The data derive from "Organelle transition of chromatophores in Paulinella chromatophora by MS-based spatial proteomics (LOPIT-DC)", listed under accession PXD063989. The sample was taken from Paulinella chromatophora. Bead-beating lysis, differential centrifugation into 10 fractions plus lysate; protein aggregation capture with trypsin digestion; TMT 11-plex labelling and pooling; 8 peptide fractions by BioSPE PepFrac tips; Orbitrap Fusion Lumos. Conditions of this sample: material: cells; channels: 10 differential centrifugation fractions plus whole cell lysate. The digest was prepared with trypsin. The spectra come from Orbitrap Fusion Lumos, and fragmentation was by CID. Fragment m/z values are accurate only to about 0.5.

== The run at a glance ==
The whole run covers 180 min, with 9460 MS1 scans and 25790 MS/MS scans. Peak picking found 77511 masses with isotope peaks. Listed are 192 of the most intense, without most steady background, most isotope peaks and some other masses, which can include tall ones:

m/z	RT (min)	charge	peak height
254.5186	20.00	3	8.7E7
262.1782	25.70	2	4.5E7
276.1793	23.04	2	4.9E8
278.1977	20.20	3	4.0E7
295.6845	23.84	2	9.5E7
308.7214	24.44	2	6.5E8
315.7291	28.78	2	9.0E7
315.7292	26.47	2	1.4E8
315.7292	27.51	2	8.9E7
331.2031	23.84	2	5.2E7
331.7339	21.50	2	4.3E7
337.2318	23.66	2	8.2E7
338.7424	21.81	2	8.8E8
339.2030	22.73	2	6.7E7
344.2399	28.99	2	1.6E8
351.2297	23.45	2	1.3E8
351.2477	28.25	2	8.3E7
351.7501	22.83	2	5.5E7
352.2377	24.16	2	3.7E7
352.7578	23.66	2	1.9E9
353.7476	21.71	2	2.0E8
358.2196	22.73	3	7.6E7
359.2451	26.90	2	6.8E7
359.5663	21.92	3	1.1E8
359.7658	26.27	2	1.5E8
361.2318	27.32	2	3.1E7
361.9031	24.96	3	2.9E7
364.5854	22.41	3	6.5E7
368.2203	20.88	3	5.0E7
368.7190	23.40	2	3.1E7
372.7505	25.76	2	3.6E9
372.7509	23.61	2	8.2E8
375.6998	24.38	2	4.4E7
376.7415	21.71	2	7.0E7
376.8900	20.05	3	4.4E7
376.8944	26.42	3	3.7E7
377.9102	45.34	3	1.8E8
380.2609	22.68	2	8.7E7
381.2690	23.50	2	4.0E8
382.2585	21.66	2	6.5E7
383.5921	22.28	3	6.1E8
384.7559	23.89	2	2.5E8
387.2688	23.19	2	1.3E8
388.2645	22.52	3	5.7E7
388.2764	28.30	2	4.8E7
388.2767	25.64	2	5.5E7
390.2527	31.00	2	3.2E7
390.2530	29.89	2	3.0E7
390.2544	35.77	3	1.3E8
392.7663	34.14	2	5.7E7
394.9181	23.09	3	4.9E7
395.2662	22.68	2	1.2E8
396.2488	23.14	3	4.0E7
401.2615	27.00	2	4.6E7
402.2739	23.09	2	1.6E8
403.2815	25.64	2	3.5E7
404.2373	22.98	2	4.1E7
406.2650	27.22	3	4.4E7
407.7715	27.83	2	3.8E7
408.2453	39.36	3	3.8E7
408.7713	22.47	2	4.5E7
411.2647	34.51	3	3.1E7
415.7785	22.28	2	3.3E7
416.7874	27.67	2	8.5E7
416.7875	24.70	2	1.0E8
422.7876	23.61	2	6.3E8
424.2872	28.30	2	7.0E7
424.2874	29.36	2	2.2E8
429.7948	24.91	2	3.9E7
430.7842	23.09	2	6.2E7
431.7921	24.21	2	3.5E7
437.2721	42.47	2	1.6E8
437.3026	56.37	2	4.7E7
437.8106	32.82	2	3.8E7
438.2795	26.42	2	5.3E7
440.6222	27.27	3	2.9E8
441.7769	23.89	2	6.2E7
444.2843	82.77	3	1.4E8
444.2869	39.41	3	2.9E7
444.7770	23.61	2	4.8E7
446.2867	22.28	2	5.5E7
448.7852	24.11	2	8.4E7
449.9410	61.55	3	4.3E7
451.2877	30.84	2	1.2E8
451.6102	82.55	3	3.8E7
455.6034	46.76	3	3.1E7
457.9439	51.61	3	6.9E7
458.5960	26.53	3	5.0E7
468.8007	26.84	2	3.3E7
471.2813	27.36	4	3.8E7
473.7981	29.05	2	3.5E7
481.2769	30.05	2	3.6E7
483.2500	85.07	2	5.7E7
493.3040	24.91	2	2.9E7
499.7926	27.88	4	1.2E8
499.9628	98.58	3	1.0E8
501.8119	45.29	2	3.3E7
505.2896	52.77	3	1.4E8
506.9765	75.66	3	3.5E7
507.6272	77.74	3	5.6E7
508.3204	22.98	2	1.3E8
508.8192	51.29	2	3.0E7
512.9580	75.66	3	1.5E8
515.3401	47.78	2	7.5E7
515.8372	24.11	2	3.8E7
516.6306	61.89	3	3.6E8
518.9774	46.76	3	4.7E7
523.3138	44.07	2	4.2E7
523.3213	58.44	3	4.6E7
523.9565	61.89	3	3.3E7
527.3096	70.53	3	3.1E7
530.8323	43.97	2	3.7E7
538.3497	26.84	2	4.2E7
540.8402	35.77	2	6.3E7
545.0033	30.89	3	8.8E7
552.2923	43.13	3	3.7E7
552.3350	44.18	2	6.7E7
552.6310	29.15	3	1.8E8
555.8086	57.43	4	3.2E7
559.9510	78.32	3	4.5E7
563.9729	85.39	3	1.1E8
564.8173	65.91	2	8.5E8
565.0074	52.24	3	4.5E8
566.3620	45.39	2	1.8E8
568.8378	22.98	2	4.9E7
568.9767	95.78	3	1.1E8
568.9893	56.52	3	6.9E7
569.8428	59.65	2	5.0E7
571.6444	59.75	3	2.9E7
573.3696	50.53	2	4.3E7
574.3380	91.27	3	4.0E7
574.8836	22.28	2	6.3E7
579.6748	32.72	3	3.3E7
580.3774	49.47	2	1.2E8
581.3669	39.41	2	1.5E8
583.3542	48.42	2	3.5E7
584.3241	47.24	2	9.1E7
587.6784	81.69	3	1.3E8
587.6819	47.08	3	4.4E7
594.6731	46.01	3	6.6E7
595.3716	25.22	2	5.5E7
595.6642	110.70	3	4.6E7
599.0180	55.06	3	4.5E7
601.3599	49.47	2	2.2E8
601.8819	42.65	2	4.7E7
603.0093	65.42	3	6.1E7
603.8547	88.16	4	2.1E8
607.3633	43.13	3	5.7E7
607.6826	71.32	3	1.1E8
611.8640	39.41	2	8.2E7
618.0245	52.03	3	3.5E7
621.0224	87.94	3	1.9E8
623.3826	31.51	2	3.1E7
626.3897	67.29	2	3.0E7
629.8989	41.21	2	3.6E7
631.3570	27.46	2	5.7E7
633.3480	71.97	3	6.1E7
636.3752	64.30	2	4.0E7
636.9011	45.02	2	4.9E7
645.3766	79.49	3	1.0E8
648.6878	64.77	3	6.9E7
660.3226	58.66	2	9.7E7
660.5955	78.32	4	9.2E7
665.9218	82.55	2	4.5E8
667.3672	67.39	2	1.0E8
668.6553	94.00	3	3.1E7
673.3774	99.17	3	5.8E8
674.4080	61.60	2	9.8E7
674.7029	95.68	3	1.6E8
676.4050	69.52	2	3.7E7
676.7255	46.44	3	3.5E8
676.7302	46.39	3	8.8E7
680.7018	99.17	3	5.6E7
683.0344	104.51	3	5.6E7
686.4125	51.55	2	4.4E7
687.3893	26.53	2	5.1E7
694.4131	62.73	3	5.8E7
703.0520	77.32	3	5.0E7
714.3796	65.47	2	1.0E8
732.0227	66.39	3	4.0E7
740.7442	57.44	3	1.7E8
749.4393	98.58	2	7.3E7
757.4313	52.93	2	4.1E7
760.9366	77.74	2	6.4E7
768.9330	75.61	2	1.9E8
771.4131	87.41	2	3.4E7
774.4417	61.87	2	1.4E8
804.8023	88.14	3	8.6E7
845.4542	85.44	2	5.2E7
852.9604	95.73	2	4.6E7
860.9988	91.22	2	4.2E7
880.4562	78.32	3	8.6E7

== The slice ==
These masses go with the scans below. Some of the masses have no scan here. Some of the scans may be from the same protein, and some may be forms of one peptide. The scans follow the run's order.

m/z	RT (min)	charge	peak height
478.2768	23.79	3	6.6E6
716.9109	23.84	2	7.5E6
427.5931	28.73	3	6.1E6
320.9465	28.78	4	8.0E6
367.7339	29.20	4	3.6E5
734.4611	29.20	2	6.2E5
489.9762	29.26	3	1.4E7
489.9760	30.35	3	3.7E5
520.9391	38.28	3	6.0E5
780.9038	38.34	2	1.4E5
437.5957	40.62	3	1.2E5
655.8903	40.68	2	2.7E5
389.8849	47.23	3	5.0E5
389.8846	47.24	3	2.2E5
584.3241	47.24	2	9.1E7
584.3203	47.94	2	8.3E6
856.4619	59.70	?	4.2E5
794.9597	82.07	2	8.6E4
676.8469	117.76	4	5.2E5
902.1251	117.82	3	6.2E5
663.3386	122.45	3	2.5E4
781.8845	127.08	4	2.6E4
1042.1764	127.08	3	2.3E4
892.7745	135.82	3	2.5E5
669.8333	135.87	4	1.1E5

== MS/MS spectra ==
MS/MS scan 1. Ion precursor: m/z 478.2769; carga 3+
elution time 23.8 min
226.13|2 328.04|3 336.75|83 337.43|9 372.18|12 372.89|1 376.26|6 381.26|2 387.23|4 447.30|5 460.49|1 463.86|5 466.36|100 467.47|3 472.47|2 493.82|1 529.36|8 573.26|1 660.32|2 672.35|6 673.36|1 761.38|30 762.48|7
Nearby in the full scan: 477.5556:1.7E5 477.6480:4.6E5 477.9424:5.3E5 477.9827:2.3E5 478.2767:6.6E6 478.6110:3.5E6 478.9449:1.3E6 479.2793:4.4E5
Proposed peptide: (+229.16)-ASNASTPQAK(+229.16)
Certainty: 99%
Source protein: Photosystem I reaction center subunit III (psaF, B1X5F6, Paulinella chromatophora)
Fragment assignments:
  336.75 y4^2
  372.18 b6-H2O^2
  376.26 y1
  381.26 b6^2
  387.23 y5^2
  447.30 y2
  466.36 y7^2
  529.36 b9^2
  573.26 b4
  660.32 b5
  672.35 y4
  673.36 y4 isotope
  761.38 b6
  762.48 b6 isotope

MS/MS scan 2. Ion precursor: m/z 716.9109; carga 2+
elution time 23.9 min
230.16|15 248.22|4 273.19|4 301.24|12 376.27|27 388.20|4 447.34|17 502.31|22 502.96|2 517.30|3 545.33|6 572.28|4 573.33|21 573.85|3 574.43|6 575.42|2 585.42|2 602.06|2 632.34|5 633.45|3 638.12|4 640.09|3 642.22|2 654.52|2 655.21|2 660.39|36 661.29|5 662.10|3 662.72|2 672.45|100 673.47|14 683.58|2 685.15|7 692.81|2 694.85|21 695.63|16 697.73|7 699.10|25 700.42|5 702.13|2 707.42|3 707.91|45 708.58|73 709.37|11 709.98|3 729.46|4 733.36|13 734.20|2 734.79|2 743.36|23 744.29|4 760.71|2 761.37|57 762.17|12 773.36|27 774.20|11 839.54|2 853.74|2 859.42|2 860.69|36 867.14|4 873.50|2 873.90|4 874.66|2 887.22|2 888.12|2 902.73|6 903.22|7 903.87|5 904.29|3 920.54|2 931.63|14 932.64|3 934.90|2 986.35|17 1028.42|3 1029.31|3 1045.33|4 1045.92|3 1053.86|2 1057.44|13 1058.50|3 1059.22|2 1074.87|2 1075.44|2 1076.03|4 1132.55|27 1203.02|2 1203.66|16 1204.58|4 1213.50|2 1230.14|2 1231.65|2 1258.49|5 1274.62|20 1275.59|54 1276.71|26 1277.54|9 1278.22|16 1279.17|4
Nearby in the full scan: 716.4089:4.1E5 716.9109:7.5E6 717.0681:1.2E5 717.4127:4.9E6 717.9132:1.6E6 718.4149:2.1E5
The same neutral mass as scan 1, at another charge and at about the same time. The peaks in common include scan 1's b4, b5, b6, y1, y2 and y4.
Proposed peptide: (+229.16)-ASNASTPQAK(+229.16)
Certainty: 99%
Source protein: Photosystem I reaction center subunit III (psaF, B1X5F6, Paulinella chromatophora)
Fragment assignments:
  273.19 a1
  301.24 b1
  376.27 y1
  388.20 b2
  447.34 y2
  502.31 b3
  545.33 a4
  573.33 b4
  575.42 y3
  632.34 a5
  654.52 y4-H2O
  660.39 b5
  661.29 b5 isotope
  672.45 y4
  673.47 y4 isotope
  707.91 p-H2O^2
  743.36 b6-H2O
  744.29 b6-H2O isotope
  761.37 b6
  762.17 b6 isotope
  773.36 y5
  774.20 y5 isotope
  860.69 y6
  931.63 y7
  932.64 y7 isotope
  1057.44 b9
  1058.50 b9 isotope
  1132.55 y9

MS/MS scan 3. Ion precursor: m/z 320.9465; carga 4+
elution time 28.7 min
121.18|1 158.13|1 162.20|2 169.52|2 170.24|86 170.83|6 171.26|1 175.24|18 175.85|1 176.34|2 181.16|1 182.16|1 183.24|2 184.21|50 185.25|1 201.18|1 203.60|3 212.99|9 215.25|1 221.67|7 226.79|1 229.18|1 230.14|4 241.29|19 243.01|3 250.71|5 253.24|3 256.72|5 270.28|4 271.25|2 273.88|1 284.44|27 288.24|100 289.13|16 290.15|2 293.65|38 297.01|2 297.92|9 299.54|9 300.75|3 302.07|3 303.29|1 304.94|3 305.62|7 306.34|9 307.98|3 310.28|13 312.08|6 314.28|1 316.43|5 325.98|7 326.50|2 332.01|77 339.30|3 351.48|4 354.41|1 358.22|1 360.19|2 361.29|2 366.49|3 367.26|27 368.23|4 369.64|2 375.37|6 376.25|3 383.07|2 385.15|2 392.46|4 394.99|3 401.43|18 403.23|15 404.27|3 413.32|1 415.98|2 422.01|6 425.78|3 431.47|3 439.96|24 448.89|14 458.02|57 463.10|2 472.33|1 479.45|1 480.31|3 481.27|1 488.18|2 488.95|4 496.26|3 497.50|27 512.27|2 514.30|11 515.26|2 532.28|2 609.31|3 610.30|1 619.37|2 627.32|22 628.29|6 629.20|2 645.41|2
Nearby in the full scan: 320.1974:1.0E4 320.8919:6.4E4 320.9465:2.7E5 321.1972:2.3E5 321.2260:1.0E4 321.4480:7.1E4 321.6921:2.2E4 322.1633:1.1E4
Proposed peptide: (+229.16)-HLRLEDIR
Certainty: 99%
Source protein: Ribulose bisphosphate carboxylase large chain (rbcL, A5CKB9, Paulinella chromatophora)
Fragment assignments:
  175.24 y1
  184.21 b1^2
  288.24 y2
  293.65 b5^3
  332.01 b6^3
  339.30 a1
  367.26 b1
  368.23 b1 isotope
  401.43 y6^2
  403.23 y3
  404.27 y3 isotope
  439.96 b5^2
  448.89 y7-H2O^2
  458.02 y7^2
  480.31 b2
  481.27 b2 isotope
  497.50 b6^2
  514.30 y4-H2O
  515.26 y4-H2O isotope

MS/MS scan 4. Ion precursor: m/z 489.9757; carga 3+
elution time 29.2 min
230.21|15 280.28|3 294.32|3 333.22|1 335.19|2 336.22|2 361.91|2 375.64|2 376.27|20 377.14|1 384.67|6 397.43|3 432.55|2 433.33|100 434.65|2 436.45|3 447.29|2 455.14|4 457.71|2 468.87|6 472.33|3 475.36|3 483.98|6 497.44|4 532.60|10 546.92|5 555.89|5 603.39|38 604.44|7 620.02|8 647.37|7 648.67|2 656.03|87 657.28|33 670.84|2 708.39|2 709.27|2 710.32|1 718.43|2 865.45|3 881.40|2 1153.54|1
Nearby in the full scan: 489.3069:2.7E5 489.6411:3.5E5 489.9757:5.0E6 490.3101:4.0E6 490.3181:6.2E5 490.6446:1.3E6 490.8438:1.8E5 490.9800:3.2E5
Proposed peptide: (+229.16)-K(+229.16)YDAGVK(+229.16)
Certainty: 99%
Source protein: Ribulose bisphosphate carboxylase large chain (rbcL, A5CKB9, Paulinella chromatophora)
Fragment assignments:
  294.32 b1^2
  376.27 y1
  377.14 y1 isotope
  433.33 b3^2
  468.87 b4^2
  475.36 y2
  483.98 p-H2O^3
  497.44 b5^2
  532.60 y3
  546.92 b6^2
  603.39 y4
  604.44 y4 isotope
  718.43 y5
  865.45 b3
  881.40 y6

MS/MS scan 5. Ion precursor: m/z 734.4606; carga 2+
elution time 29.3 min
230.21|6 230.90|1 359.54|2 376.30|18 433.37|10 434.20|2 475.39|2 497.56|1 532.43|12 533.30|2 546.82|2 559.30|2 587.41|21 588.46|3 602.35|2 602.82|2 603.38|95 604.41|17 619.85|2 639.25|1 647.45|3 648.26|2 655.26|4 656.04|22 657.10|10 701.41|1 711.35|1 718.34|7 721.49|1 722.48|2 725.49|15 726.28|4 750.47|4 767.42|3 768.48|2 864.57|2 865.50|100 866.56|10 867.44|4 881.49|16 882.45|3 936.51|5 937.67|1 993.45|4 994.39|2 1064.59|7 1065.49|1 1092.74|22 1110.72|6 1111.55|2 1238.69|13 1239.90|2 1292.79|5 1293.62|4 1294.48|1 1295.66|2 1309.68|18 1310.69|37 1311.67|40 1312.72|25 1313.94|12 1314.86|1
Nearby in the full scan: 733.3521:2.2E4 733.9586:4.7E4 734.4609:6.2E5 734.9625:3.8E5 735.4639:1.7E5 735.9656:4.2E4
Same neutral mass as scan 4, in a different charge state and at about the same time. Shared peaks include scan 4's b3, y1, y2, y3, y4, y5 and y6.
Proposed peptide: (+229.16)-K(+229.16)YDAGVK(+229.16)
Certainty: 99%
Source protein: Ribulose bisphosphate carboxylase large chain (rbcL, A5CKB9, Paulinella chromatophora)
Fragment assignments:
  376.30 y1
  475.39 y2
  532.43 y3
  533.30 y3 isotope
  559.30 a1
  587.41 b1
  588.46 b1 isotope
  603.38 y4
  604.41 y4 isotope
  718.34 y5
  722.48 a2
  725.49 p-H2O^2
  750.47 b2
  864.57 y6-NH3
  865.50 b3
  866.56 b3 isotope
  881.49 y6
  882.45 y6 isotope
  936.51 b4
  937.67 b4 isotope
  993.45 b5
  994.39 b5 isotope
  1064.59 a6
  1092.74 b6

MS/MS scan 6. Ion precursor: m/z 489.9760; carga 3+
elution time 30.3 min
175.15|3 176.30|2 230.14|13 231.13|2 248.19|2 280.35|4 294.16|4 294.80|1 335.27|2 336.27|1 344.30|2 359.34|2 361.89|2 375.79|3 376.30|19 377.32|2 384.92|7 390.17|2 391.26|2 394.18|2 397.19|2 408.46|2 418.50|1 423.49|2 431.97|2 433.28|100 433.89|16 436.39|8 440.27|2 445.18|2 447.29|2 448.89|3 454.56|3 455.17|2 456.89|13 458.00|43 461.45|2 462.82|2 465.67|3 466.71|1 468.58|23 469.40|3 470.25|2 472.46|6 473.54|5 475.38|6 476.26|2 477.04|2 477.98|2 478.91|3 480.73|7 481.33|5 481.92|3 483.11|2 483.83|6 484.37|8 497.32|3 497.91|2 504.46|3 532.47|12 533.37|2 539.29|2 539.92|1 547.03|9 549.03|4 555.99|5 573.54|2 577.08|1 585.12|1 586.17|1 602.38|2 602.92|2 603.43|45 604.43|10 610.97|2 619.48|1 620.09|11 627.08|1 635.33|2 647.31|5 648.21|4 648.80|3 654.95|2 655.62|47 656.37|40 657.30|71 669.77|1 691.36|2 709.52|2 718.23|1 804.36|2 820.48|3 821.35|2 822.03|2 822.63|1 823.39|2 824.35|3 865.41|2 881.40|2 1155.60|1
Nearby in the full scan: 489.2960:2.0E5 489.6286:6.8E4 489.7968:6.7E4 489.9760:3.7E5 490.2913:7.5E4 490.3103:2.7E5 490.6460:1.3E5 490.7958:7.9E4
The same neutral mass as scan 5, at another charge. The peaks in common include scan 5's y1, y2, y3 and y4.
Proposed peptide: (+229.16)-K(+229.16)YDAGVK(+229.16)
Certainty: 98%
Source protein: Ribulose bisphosphate carboxylase large chain (rbcL, A5CKB9, Paulinella chromatophora)
Fragment assignments:
  375.79 b2^2
  376.30 y1
  377.32 y1 isotope
  433.28 b3^2
  468.58 b4^2
  475.38 y2
  476.26 y2 isotope
  484.37 p-H2O^3
  497.32 b5^2
  532.47 y3
  533.37 y3 isotope
  547.03 b6^2
  603.43 y4
  604.43 y4 isotope

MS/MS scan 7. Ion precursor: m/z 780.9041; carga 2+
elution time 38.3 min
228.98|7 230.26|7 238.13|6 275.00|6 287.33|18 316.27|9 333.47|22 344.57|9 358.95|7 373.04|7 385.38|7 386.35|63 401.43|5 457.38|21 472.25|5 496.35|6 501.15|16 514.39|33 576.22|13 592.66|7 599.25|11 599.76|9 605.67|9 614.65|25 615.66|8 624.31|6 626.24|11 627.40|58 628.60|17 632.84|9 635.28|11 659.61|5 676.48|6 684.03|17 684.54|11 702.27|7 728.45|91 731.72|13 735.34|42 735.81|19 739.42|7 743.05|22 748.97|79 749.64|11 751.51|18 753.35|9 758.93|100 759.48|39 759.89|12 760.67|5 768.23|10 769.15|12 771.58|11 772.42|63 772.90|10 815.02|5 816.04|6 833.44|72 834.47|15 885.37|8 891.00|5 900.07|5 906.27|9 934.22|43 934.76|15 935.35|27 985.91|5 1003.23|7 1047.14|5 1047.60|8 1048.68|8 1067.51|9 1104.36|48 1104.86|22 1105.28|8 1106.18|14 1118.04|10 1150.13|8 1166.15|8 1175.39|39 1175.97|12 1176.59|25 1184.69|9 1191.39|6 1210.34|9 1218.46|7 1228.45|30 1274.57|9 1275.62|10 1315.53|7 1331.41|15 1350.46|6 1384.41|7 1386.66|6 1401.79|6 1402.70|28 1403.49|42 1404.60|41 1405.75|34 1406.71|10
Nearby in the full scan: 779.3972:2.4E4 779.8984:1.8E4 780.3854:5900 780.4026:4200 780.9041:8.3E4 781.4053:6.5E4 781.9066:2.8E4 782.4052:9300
Proposed peptide: (+229.16)-GVAGLTPC(+57.02)NESAR
Certainty: 99%
Source protein: Photosystem I reaction center subunit III (psaF, B1X5F6, Paulinella chromatophora)
Fragment assignments:
  287.33 b1
  316.27 y3-NH3
  386.35 b2
  457.38 b3
  496.35 b4-H2O
  514.39 b4
  576.22 y5
  627.40 b5
  628.60 b5 isotope
  728.45 b6
  833.44 y7
  834.47 y7 isotope
  934.22 y8
  1047.60 y9
  1104.36 y10
  1175.39 y11
  1274.57 y12
  1315.53 b11
  1386.66 b12

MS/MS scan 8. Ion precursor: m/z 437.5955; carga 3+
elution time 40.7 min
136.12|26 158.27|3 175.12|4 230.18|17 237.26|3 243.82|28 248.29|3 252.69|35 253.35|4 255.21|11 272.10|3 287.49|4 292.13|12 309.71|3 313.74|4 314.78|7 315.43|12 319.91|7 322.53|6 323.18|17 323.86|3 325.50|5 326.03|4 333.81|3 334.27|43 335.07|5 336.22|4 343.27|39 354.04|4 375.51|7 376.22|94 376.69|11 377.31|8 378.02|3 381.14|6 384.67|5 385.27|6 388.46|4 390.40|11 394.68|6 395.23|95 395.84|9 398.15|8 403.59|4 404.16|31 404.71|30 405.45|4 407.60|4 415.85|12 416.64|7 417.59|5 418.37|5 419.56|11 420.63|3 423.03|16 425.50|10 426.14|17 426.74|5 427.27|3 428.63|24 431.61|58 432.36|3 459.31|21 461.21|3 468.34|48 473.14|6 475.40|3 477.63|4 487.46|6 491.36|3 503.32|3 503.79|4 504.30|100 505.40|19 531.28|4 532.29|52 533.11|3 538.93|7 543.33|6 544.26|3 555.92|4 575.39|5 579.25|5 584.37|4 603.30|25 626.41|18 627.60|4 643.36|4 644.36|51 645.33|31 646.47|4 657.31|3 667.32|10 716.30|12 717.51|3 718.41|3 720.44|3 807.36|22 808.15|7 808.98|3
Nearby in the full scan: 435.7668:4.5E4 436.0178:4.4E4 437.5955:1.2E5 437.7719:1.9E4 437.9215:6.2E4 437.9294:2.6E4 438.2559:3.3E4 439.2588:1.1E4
Proposed peptide: (+229.16)-ALETYQK(+229.16)
Certainty: 95%
Source protein: Photosystem I assembly protein Ycf3 (ycf3, B1X476, Paulinella chromatophora)
Fragment assignments:
  136.12 imm Y
  252.69 y2^2
  323.18 b4^2
  334.27 y3^2
  376.22 y1
  395.23 b5-H2O^2
  404.16 b5^2
  431.61 p-H2O^3
  459.31 b6-H2O^2
  468.34 b6^2
  504.30 y2
  505.40 y2 isotope
  543.33 b3
  544.26 b3 isotope
  626.41 b4-H2O
  627.60 b4-H2O isotope
  644.36 b4
  667.32 y3
  807.36 b5

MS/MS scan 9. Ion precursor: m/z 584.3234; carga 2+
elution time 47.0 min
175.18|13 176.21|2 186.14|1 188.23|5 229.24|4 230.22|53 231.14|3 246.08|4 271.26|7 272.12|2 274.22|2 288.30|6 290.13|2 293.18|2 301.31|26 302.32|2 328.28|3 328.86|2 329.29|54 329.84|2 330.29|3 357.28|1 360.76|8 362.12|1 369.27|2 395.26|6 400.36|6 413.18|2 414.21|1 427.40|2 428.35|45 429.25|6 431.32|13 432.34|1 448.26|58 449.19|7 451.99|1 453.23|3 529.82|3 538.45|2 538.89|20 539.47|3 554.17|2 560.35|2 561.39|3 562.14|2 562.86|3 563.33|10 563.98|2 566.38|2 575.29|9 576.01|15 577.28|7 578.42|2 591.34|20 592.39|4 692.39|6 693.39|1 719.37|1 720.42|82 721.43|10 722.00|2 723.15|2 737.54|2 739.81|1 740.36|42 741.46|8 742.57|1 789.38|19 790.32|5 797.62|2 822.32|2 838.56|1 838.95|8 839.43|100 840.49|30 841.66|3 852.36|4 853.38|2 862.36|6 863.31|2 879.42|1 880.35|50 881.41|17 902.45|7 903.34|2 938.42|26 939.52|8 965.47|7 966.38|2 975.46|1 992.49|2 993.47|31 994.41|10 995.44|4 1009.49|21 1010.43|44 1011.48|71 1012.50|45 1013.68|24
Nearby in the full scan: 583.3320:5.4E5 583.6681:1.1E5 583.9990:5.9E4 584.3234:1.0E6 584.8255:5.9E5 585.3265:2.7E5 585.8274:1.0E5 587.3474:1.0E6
Proposed peptide: (+229.16)-VVYEC(+57.02)LR
Certainty: 99%
Source protein: Ribulose bisphosphate carboxylase large chain (rbcL, A5CKB9, Paulinella chromatophora)
Fragment assignments:
  175.18 y1
  271.26 y2-NH3
  288.30 y2
  301.31 a1
  329.29 b1
  400.36 a2
  428.35 b2
  429.25 b2 isotope
  431.32 y3-NH3
  432.34 y3-NH3 isotope
  448.26 y3
  449.19 y3 isotope
  563.33 a3
  575.29 p-H2O^2
  577.28 y4
  578.42 y4 isotope
  591.34 b3
  592.39 b3 isotope
  720.42 b4
  721.43 b4 isotope
  740.36 y5
  741.46 y5 isotope
  839.43 y6
  840.49 y6 isotope
  862.36 b5-H2O
  863.31 b5-H2O isotope
  880.35 b5
  881.41 b5 isotope
  993.47 b6
  994.41 b6 isotope

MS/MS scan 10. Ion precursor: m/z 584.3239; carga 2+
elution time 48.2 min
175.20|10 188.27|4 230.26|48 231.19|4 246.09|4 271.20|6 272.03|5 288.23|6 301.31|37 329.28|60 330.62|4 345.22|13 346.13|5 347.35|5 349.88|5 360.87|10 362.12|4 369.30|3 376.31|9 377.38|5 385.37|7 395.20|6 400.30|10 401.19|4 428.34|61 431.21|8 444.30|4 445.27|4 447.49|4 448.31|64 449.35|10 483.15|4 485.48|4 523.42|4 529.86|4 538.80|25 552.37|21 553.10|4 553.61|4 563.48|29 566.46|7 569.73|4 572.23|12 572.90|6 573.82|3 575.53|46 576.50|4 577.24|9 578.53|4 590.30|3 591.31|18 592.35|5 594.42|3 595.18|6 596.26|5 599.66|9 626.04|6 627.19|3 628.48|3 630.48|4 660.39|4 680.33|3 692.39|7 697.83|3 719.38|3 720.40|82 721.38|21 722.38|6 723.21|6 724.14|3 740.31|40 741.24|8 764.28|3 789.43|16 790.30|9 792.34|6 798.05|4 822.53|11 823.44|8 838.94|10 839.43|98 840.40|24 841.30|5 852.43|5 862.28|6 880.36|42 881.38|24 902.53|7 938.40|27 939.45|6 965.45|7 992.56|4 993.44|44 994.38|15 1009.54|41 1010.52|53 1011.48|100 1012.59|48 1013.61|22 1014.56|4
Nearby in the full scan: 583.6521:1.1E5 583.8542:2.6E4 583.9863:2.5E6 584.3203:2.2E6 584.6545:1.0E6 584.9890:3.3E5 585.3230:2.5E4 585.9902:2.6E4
Same precursor as scan 9. The peaks in common include scan 9's b5, b6, y1, y2, y3, y4, y5 and y6.
Proposed peptide: (+229.16)-VVYEC(+57.02)LR
Certainty: 99%
Source protein: Ribulose bisphosphate carboxylase large chain (rbcL, A5CKB9, Paulinella chromatophora)
Fragment assignments:
  175.20 y1
  271.20 y2-NH3
  288.23 y2
  301.31 a1
  329.28 b1
  400.30 a2
  428.34 b2
  431.21 y3-NH3
  448.31 y3
  449.35 y3 isotope
  563.48 a3
  575.53 p-H2O^2
  577.24 y4
  591.31 b3
  592.35 b3 isotope
  720.40 b4
  721.38 b4 isotope
  740.31 y5
  741.24 y5 isotope
  839.43 y6
  840.40 y6 isotope
  880.36 b5
  881.38 b5 isotope
  993.44 b6
  994.38 b6 isotope

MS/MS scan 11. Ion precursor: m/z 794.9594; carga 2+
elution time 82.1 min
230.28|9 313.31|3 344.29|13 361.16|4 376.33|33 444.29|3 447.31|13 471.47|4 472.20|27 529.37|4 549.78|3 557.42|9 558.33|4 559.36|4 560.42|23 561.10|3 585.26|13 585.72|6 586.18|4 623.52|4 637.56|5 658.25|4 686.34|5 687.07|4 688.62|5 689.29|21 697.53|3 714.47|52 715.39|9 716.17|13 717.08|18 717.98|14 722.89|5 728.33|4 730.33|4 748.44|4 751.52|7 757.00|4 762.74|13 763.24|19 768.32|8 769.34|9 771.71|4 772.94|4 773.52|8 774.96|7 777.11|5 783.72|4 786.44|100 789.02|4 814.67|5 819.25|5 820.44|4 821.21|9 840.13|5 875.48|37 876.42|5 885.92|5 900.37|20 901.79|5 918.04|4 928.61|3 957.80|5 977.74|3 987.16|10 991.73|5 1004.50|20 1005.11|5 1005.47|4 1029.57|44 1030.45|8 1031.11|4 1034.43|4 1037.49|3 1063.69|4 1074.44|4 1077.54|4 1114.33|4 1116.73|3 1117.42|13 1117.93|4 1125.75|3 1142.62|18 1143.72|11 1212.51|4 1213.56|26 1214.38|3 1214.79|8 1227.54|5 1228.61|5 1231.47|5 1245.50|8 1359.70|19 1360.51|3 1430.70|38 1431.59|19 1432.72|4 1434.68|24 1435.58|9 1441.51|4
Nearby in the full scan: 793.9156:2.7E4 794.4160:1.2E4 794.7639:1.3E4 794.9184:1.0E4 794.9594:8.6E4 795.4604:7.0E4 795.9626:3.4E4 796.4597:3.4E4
Proposed peptide: (+229.16)-NQLEWELAK(+229.16)
Certainty: 99%
Source protein: Putative glucokinase (glk, B1X5R4, Paulinella chromatophora)
Fragment assignments:
  344.29 b1
  376.33 y1
  444.29 a2
  447.31 y2
  472.20 b2
  557.42 a3
  560.42 y3
  585.26 b3
  689.29 y4
  714.47 b4
  715.39 b4 isotope
  875.48 y5
  876.42 y5 isotope
  900.37 b5
  1004.50 y6
  1029.57 b6
  1030.45 b6 isotope
  1117.42 y7
  1142.62 b7
  1143.72 b7 isotope
  1213.56 b8
  1214.38 b8 isotope
  1228.61 y8-NH3
  1245.50 y8

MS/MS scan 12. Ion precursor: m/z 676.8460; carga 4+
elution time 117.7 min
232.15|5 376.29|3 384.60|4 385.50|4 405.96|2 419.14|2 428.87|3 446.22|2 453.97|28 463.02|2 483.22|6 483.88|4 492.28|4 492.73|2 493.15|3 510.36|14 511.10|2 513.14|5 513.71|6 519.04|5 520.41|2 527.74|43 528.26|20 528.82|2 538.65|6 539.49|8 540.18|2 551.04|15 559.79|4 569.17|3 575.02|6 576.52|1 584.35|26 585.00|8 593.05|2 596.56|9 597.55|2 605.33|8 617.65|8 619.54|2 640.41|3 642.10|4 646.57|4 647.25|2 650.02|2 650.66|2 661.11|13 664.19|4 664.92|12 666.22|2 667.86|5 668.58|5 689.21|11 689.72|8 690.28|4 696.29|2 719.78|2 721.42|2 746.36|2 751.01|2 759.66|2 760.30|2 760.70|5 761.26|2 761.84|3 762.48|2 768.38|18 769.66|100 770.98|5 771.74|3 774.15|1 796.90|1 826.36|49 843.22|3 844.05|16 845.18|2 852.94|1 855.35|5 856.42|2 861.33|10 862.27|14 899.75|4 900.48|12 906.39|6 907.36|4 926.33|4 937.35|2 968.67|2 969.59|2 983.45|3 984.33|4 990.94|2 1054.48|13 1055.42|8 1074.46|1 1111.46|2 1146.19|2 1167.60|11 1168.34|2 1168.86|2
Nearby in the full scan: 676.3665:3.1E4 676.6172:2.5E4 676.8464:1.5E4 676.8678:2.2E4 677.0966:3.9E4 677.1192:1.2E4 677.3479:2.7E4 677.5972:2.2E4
Proposed peptide: (+229.16)-FDLYSQALC(+57.02)GEDGLPHLIVDGR
Certainty: 99%
Source protein: Photosystem I reaction center subunit III (psaF, B1X5F6, Paulinella chromatophora)
Fragment assignments:
  232.15 y2
  453.97 y8^2 or y13-H2O^3
  492.28 b2
  510.36 y9^2
  527.74 b7^2
  551.04 y15^3
  584.35 b8^2
  596.56 y11^2
  605.33 b3
  661.11 y12^2
  689.21 y13^2
  768.38 b4
  769.66 y14^2
  826.36 y15^2
  855.35 b5
  856.42 b5 isotope
  861.33 y16^2
  906.39 y8
  907.36 y8 isotope
  983.45 b6
  1054.48 b7
  1055.42 b7 isotope
  1167.60 b8

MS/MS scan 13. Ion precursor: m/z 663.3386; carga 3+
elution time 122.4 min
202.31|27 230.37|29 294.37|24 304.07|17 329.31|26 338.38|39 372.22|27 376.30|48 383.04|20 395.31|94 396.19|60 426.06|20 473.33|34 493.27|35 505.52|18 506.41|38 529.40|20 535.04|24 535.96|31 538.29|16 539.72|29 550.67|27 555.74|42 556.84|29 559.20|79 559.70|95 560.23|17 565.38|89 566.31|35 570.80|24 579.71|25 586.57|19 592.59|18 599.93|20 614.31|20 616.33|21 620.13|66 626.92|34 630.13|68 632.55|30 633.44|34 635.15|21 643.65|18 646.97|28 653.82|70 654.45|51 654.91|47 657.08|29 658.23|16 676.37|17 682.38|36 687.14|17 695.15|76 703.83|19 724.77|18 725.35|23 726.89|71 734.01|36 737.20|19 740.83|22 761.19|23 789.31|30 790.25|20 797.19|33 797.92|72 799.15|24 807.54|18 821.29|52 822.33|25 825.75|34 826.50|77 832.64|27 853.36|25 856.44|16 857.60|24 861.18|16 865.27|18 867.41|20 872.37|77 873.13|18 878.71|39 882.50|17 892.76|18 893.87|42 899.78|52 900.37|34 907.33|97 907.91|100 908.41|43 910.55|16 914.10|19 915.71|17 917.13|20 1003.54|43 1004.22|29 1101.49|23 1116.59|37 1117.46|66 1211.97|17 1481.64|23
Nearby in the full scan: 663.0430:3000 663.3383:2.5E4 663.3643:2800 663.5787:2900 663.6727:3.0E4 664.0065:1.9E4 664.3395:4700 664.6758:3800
Proposed peptide: (+229.16)-TTEDIVDIFC(+57.02)GLGYR
Certainty: 90%
Source protein: Phenylalanine--tRNA ligase alpha subunit (pheS, B1X3R5, Paulinella chromatophora)
Fragment assignments:
  338.38 y2
  395.31 y3
  493.27 y8^2
  559.20 b8^2
  565.38 y5
  566.31 y5 isotope
  632.55 b9^2
  657.08 y11^2
  676.37 b4
  725.35 y6
  740.83 b11^2
  789.31 b5
  790.25 b5 isotope
  872.37 y7
  907.91 b14^2
  1003.54 b7
  1116.59 b8

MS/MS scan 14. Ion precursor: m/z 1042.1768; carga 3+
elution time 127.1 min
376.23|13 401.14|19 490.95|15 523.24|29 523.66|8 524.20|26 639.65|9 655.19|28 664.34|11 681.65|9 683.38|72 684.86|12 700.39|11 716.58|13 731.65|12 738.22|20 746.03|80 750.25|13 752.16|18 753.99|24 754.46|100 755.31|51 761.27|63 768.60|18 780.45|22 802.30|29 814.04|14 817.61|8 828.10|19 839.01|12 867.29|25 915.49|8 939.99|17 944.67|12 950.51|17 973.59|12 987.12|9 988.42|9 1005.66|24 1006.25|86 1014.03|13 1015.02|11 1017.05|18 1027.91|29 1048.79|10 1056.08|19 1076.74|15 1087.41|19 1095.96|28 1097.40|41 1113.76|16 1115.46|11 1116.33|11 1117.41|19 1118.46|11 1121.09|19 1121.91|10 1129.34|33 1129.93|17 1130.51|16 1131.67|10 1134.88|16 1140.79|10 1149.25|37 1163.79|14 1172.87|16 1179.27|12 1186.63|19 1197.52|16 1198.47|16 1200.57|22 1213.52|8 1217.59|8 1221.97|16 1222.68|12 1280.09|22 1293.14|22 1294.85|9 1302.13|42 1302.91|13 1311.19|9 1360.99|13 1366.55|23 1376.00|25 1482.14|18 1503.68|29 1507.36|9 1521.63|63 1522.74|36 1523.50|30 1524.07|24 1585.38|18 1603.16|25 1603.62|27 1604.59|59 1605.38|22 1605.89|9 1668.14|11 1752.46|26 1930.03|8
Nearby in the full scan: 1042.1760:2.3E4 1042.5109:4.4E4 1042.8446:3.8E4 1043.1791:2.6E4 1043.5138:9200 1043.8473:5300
Proposed peptide: EYRDTYWTPDYIPLDTDLLAC(+57.02)FK(+229.16)
Certainty: 99%
Source protein: Ribulose bisphosphate carboxylase large chain (rbcL, A5CKB9, Paulinella chromatophora)
Fragment assignments:
  376.23 y1
  490.95 y6^2
  523.24 y2
  664.34 b10^2
  683.38 y3
  746.03 b11^2
  754.46 y4
  755.31 y4 isotope
  761.27 y11^2
  802.30 b12^2
  828.10 b6
  867.29 y5
  1005.66 y15^2
  1006.25 b16-H2O^2
  1056.08 y16^2
  1097.40 b8-H2O
  1115.46 b8
  1129.34 b18^2
  1149.25 y17^2
  1521.63 y11
  1522.74 y11 isotope
  1603.62 b12

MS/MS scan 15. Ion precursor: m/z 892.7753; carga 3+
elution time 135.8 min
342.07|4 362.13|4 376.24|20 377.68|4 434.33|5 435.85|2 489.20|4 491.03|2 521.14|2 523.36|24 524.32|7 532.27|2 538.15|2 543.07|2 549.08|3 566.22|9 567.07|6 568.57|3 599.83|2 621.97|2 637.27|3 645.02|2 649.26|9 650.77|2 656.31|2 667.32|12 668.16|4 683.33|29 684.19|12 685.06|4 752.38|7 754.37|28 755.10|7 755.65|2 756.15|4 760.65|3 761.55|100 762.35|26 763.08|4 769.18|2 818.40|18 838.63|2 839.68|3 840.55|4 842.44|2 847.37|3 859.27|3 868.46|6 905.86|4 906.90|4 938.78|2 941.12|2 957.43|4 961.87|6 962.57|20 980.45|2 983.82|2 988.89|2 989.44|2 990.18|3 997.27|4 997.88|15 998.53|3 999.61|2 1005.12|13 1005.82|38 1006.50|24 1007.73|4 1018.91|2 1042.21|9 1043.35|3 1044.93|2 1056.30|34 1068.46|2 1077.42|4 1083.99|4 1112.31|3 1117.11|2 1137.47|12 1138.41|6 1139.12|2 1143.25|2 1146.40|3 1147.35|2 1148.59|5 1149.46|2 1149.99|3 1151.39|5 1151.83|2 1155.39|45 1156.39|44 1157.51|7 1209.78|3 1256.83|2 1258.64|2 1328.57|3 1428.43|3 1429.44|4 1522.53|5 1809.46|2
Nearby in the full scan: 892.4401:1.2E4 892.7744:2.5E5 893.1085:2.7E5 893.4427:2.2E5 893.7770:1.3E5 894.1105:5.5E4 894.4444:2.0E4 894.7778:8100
Compared with scan 14, this peptide measures about 448.20 Da lighter. The peaks in common include that scan's y1, y2, y3, y4, y11^2, y15^2 and y16^2. Moved by the same mass: scan 14's b8 to 667.32 (b5 here), b12 to 1155.39 (b9 here).
Proposed peptide: DTYWTPDYIPLDTDLLAC(+57.02)FK(+229.16)
Certainty: 99%
Source protein: Ribulose bisphosphate carboxylase large chain (rbcL, A5CKB9, Paulinella chromatophora)
Fragment assignments:
  362.13 b3-H2O
  376.24 y1
  377.68 y4^2
  434.33 y5^2
  523.36 y2
  524.32 y2 isotope
  566.22 b4
  649.26 b5-H2O
  667.32 b5
  668.16 b5 isotope
  683.33 y3
  684.19 y3 isotope
  752.38 y11-H2O^2
  754.37 y4
  761.55 y11^2
  818.40 y12^2
  961.87 b16^2
  962.57 y6-H2O
  997.88 b17^2
  1005.82 y15^2
  1042.21 b8
  1043.35 b8 isotope
  1056.30 y16^2
  1068.46 b18-H2O^2
  1137.47 b9-H2O
  1138.41 b9-H2O isotope
  1155.39 b9

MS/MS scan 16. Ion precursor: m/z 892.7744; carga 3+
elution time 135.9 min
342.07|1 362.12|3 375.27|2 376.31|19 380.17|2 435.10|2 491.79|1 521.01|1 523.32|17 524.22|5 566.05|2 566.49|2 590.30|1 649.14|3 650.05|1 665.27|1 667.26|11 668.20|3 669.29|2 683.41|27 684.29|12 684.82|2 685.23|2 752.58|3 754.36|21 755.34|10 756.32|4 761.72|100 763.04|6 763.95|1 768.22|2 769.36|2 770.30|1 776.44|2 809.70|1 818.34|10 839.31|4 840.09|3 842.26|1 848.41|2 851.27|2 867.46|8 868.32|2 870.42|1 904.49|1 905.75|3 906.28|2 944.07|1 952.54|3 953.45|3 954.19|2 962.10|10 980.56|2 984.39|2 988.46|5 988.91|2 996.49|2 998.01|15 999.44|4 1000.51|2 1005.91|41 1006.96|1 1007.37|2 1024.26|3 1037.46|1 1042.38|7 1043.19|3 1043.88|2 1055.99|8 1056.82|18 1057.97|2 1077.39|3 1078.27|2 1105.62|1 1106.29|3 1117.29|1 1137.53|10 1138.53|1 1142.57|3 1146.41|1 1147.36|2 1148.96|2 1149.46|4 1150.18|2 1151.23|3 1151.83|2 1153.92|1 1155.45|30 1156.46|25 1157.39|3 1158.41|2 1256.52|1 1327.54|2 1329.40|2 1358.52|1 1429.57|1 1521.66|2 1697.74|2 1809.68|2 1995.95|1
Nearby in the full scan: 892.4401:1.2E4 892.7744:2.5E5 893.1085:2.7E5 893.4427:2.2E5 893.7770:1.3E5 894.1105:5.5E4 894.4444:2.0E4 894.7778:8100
The same precursor as scan 15 and at about the same time. Shared peaks include that scan's b16^2, y1, y2, y4, y11^2, y12^2, y15^2 and y16^2.
Proposed peptide: DTYWTPDYIPLDTDLLAC(+57.02)FK(+229.16)
Certainty: 99%
Source protein: Ribulose bisphosphate carboxylase large chain (rbcL, A5CKB9, Paulinella chromatophora)
Fragment assignments:
  362.12 b3-H2O
  376.31 y1
  523.32 y2
  524.22 y2 isotope
  566.05 b4
  649.14 b5-H2O
  650.05 b5-H2O isotope
  667.26 b5
  668.20 b5 isotope
  683.41 y3 or b11^2
  752.58 y11-H2O^2
  754.36 y4
  755.34 y4 isotope
  761.72 y11^2
  818.34 y12^2
  867.46 y5
  868.32 y5 isotope
  962.10 b16^2
  980.56 y6
  988.46 b17-H2O^2
  996.49 y15-H2O^2
  1005.91 y15^2
  1042.38 b8
  1043.19 b8 isotope
  1055.99 y16^2
  1077.39 b18^2
  1137.53 b9-H2O
  1138.53 b9-H2O isotope
  1151.23 b19^2
  1155.45 b9
  1156.46 b9 isotope

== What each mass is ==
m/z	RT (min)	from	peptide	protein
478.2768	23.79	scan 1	(+229.16)-ASNASTPQAK(+229.16)	psaF
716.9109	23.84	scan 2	(+229.16)-ASNASTPQAK(+229.16)	psaF
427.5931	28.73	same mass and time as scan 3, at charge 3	(+229.16)-HLRLEDIR	rbcL
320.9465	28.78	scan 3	(+229.16)-HLRLEDIR	rbcL
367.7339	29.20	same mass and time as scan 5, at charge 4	(+229.16)-K(+229.16)YDAGVK(+229.16)	rbcL
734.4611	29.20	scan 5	(+229.16)-K(+229.16)YDAGVK(+229.16)	rbcL
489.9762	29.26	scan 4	(+229.16)-K(+229.16)YDAGVK(+229.16)	rbcL
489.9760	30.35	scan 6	(+229.16)-K(+229.16)YDAGVK(+229.16)	rbcL
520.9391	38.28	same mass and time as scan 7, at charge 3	(+229.16)-GVAGLTPC(+57.02)NESAR	psaF
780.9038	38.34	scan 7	(+229.16)-GVAGLTPC(+57.02)NESAR	psaF
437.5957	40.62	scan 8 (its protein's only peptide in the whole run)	(+229.16)-ALETYQK(+229.16)	ycf3 (rests on one peptide)
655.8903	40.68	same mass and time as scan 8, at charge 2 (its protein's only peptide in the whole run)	(+229.16)-ALETYQK(+229.16)	ycf3 (rests on one peptide)
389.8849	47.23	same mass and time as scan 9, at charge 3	(+229.16)-VVYEC(+57.02)LR	rbcL
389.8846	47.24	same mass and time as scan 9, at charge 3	(+229.16)-VVYEC(+57.02)LR	rbcL
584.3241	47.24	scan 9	(+229.16)-VVYEC(+57.02)LR	rbcL
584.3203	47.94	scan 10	(+229.16)-VVYEC(+57.02)LR	rbcL
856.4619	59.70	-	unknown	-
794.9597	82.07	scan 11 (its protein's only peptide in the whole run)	(+229.16)-NQLEWELAK(+229.16)	glk (rests on one peptide)
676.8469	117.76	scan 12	(+229.16)-FDLYSQALC(+57.02)GEDGLPHLIVDGR	psaF
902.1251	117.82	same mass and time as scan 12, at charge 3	(+229.16)-FDLYSQALC(+57.02)GEDGLPHLIVDGR	psaF
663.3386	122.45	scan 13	(+229.16)-TTEDIVDIFC(+57.02)GLGYR	pheS
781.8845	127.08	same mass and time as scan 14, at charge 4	EYRDTYWTPDYIPLDTDLLAC(+57.02)FK(+229.16)	rbcL
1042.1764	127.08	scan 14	EYRDTYWTPDYIPLDTDLLAC(+57.02)FK(+229.16)	rbcL
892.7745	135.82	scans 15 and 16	DTYWTPDYIPLDTDLLAC(+57.02)FK(+229.16)	rbcL
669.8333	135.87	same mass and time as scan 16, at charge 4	DTYWTPDYIPLDTDLLAC(+57.02)FK(+229.16)	rbcL

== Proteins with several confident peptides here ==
- Scans 1, 2, 7 and 12: 3 peptides of Photosystem I reaction center subunit III (psaF, B1X5F6, Paulinella chromatophora). These scans cover residues 24-36, 41-50 and 53-74 of its 159 residues.
- Scans 3, 4, 5, 6, 9, 10, 14, 15 and 16: 5 peptides of Ribulose bisphosphate carboxylase large chain (rbcL, A5CKB9, Paulinella chromatophora). These scans cover residues 4-33, 124-131 and 180-186 of its 469 residues.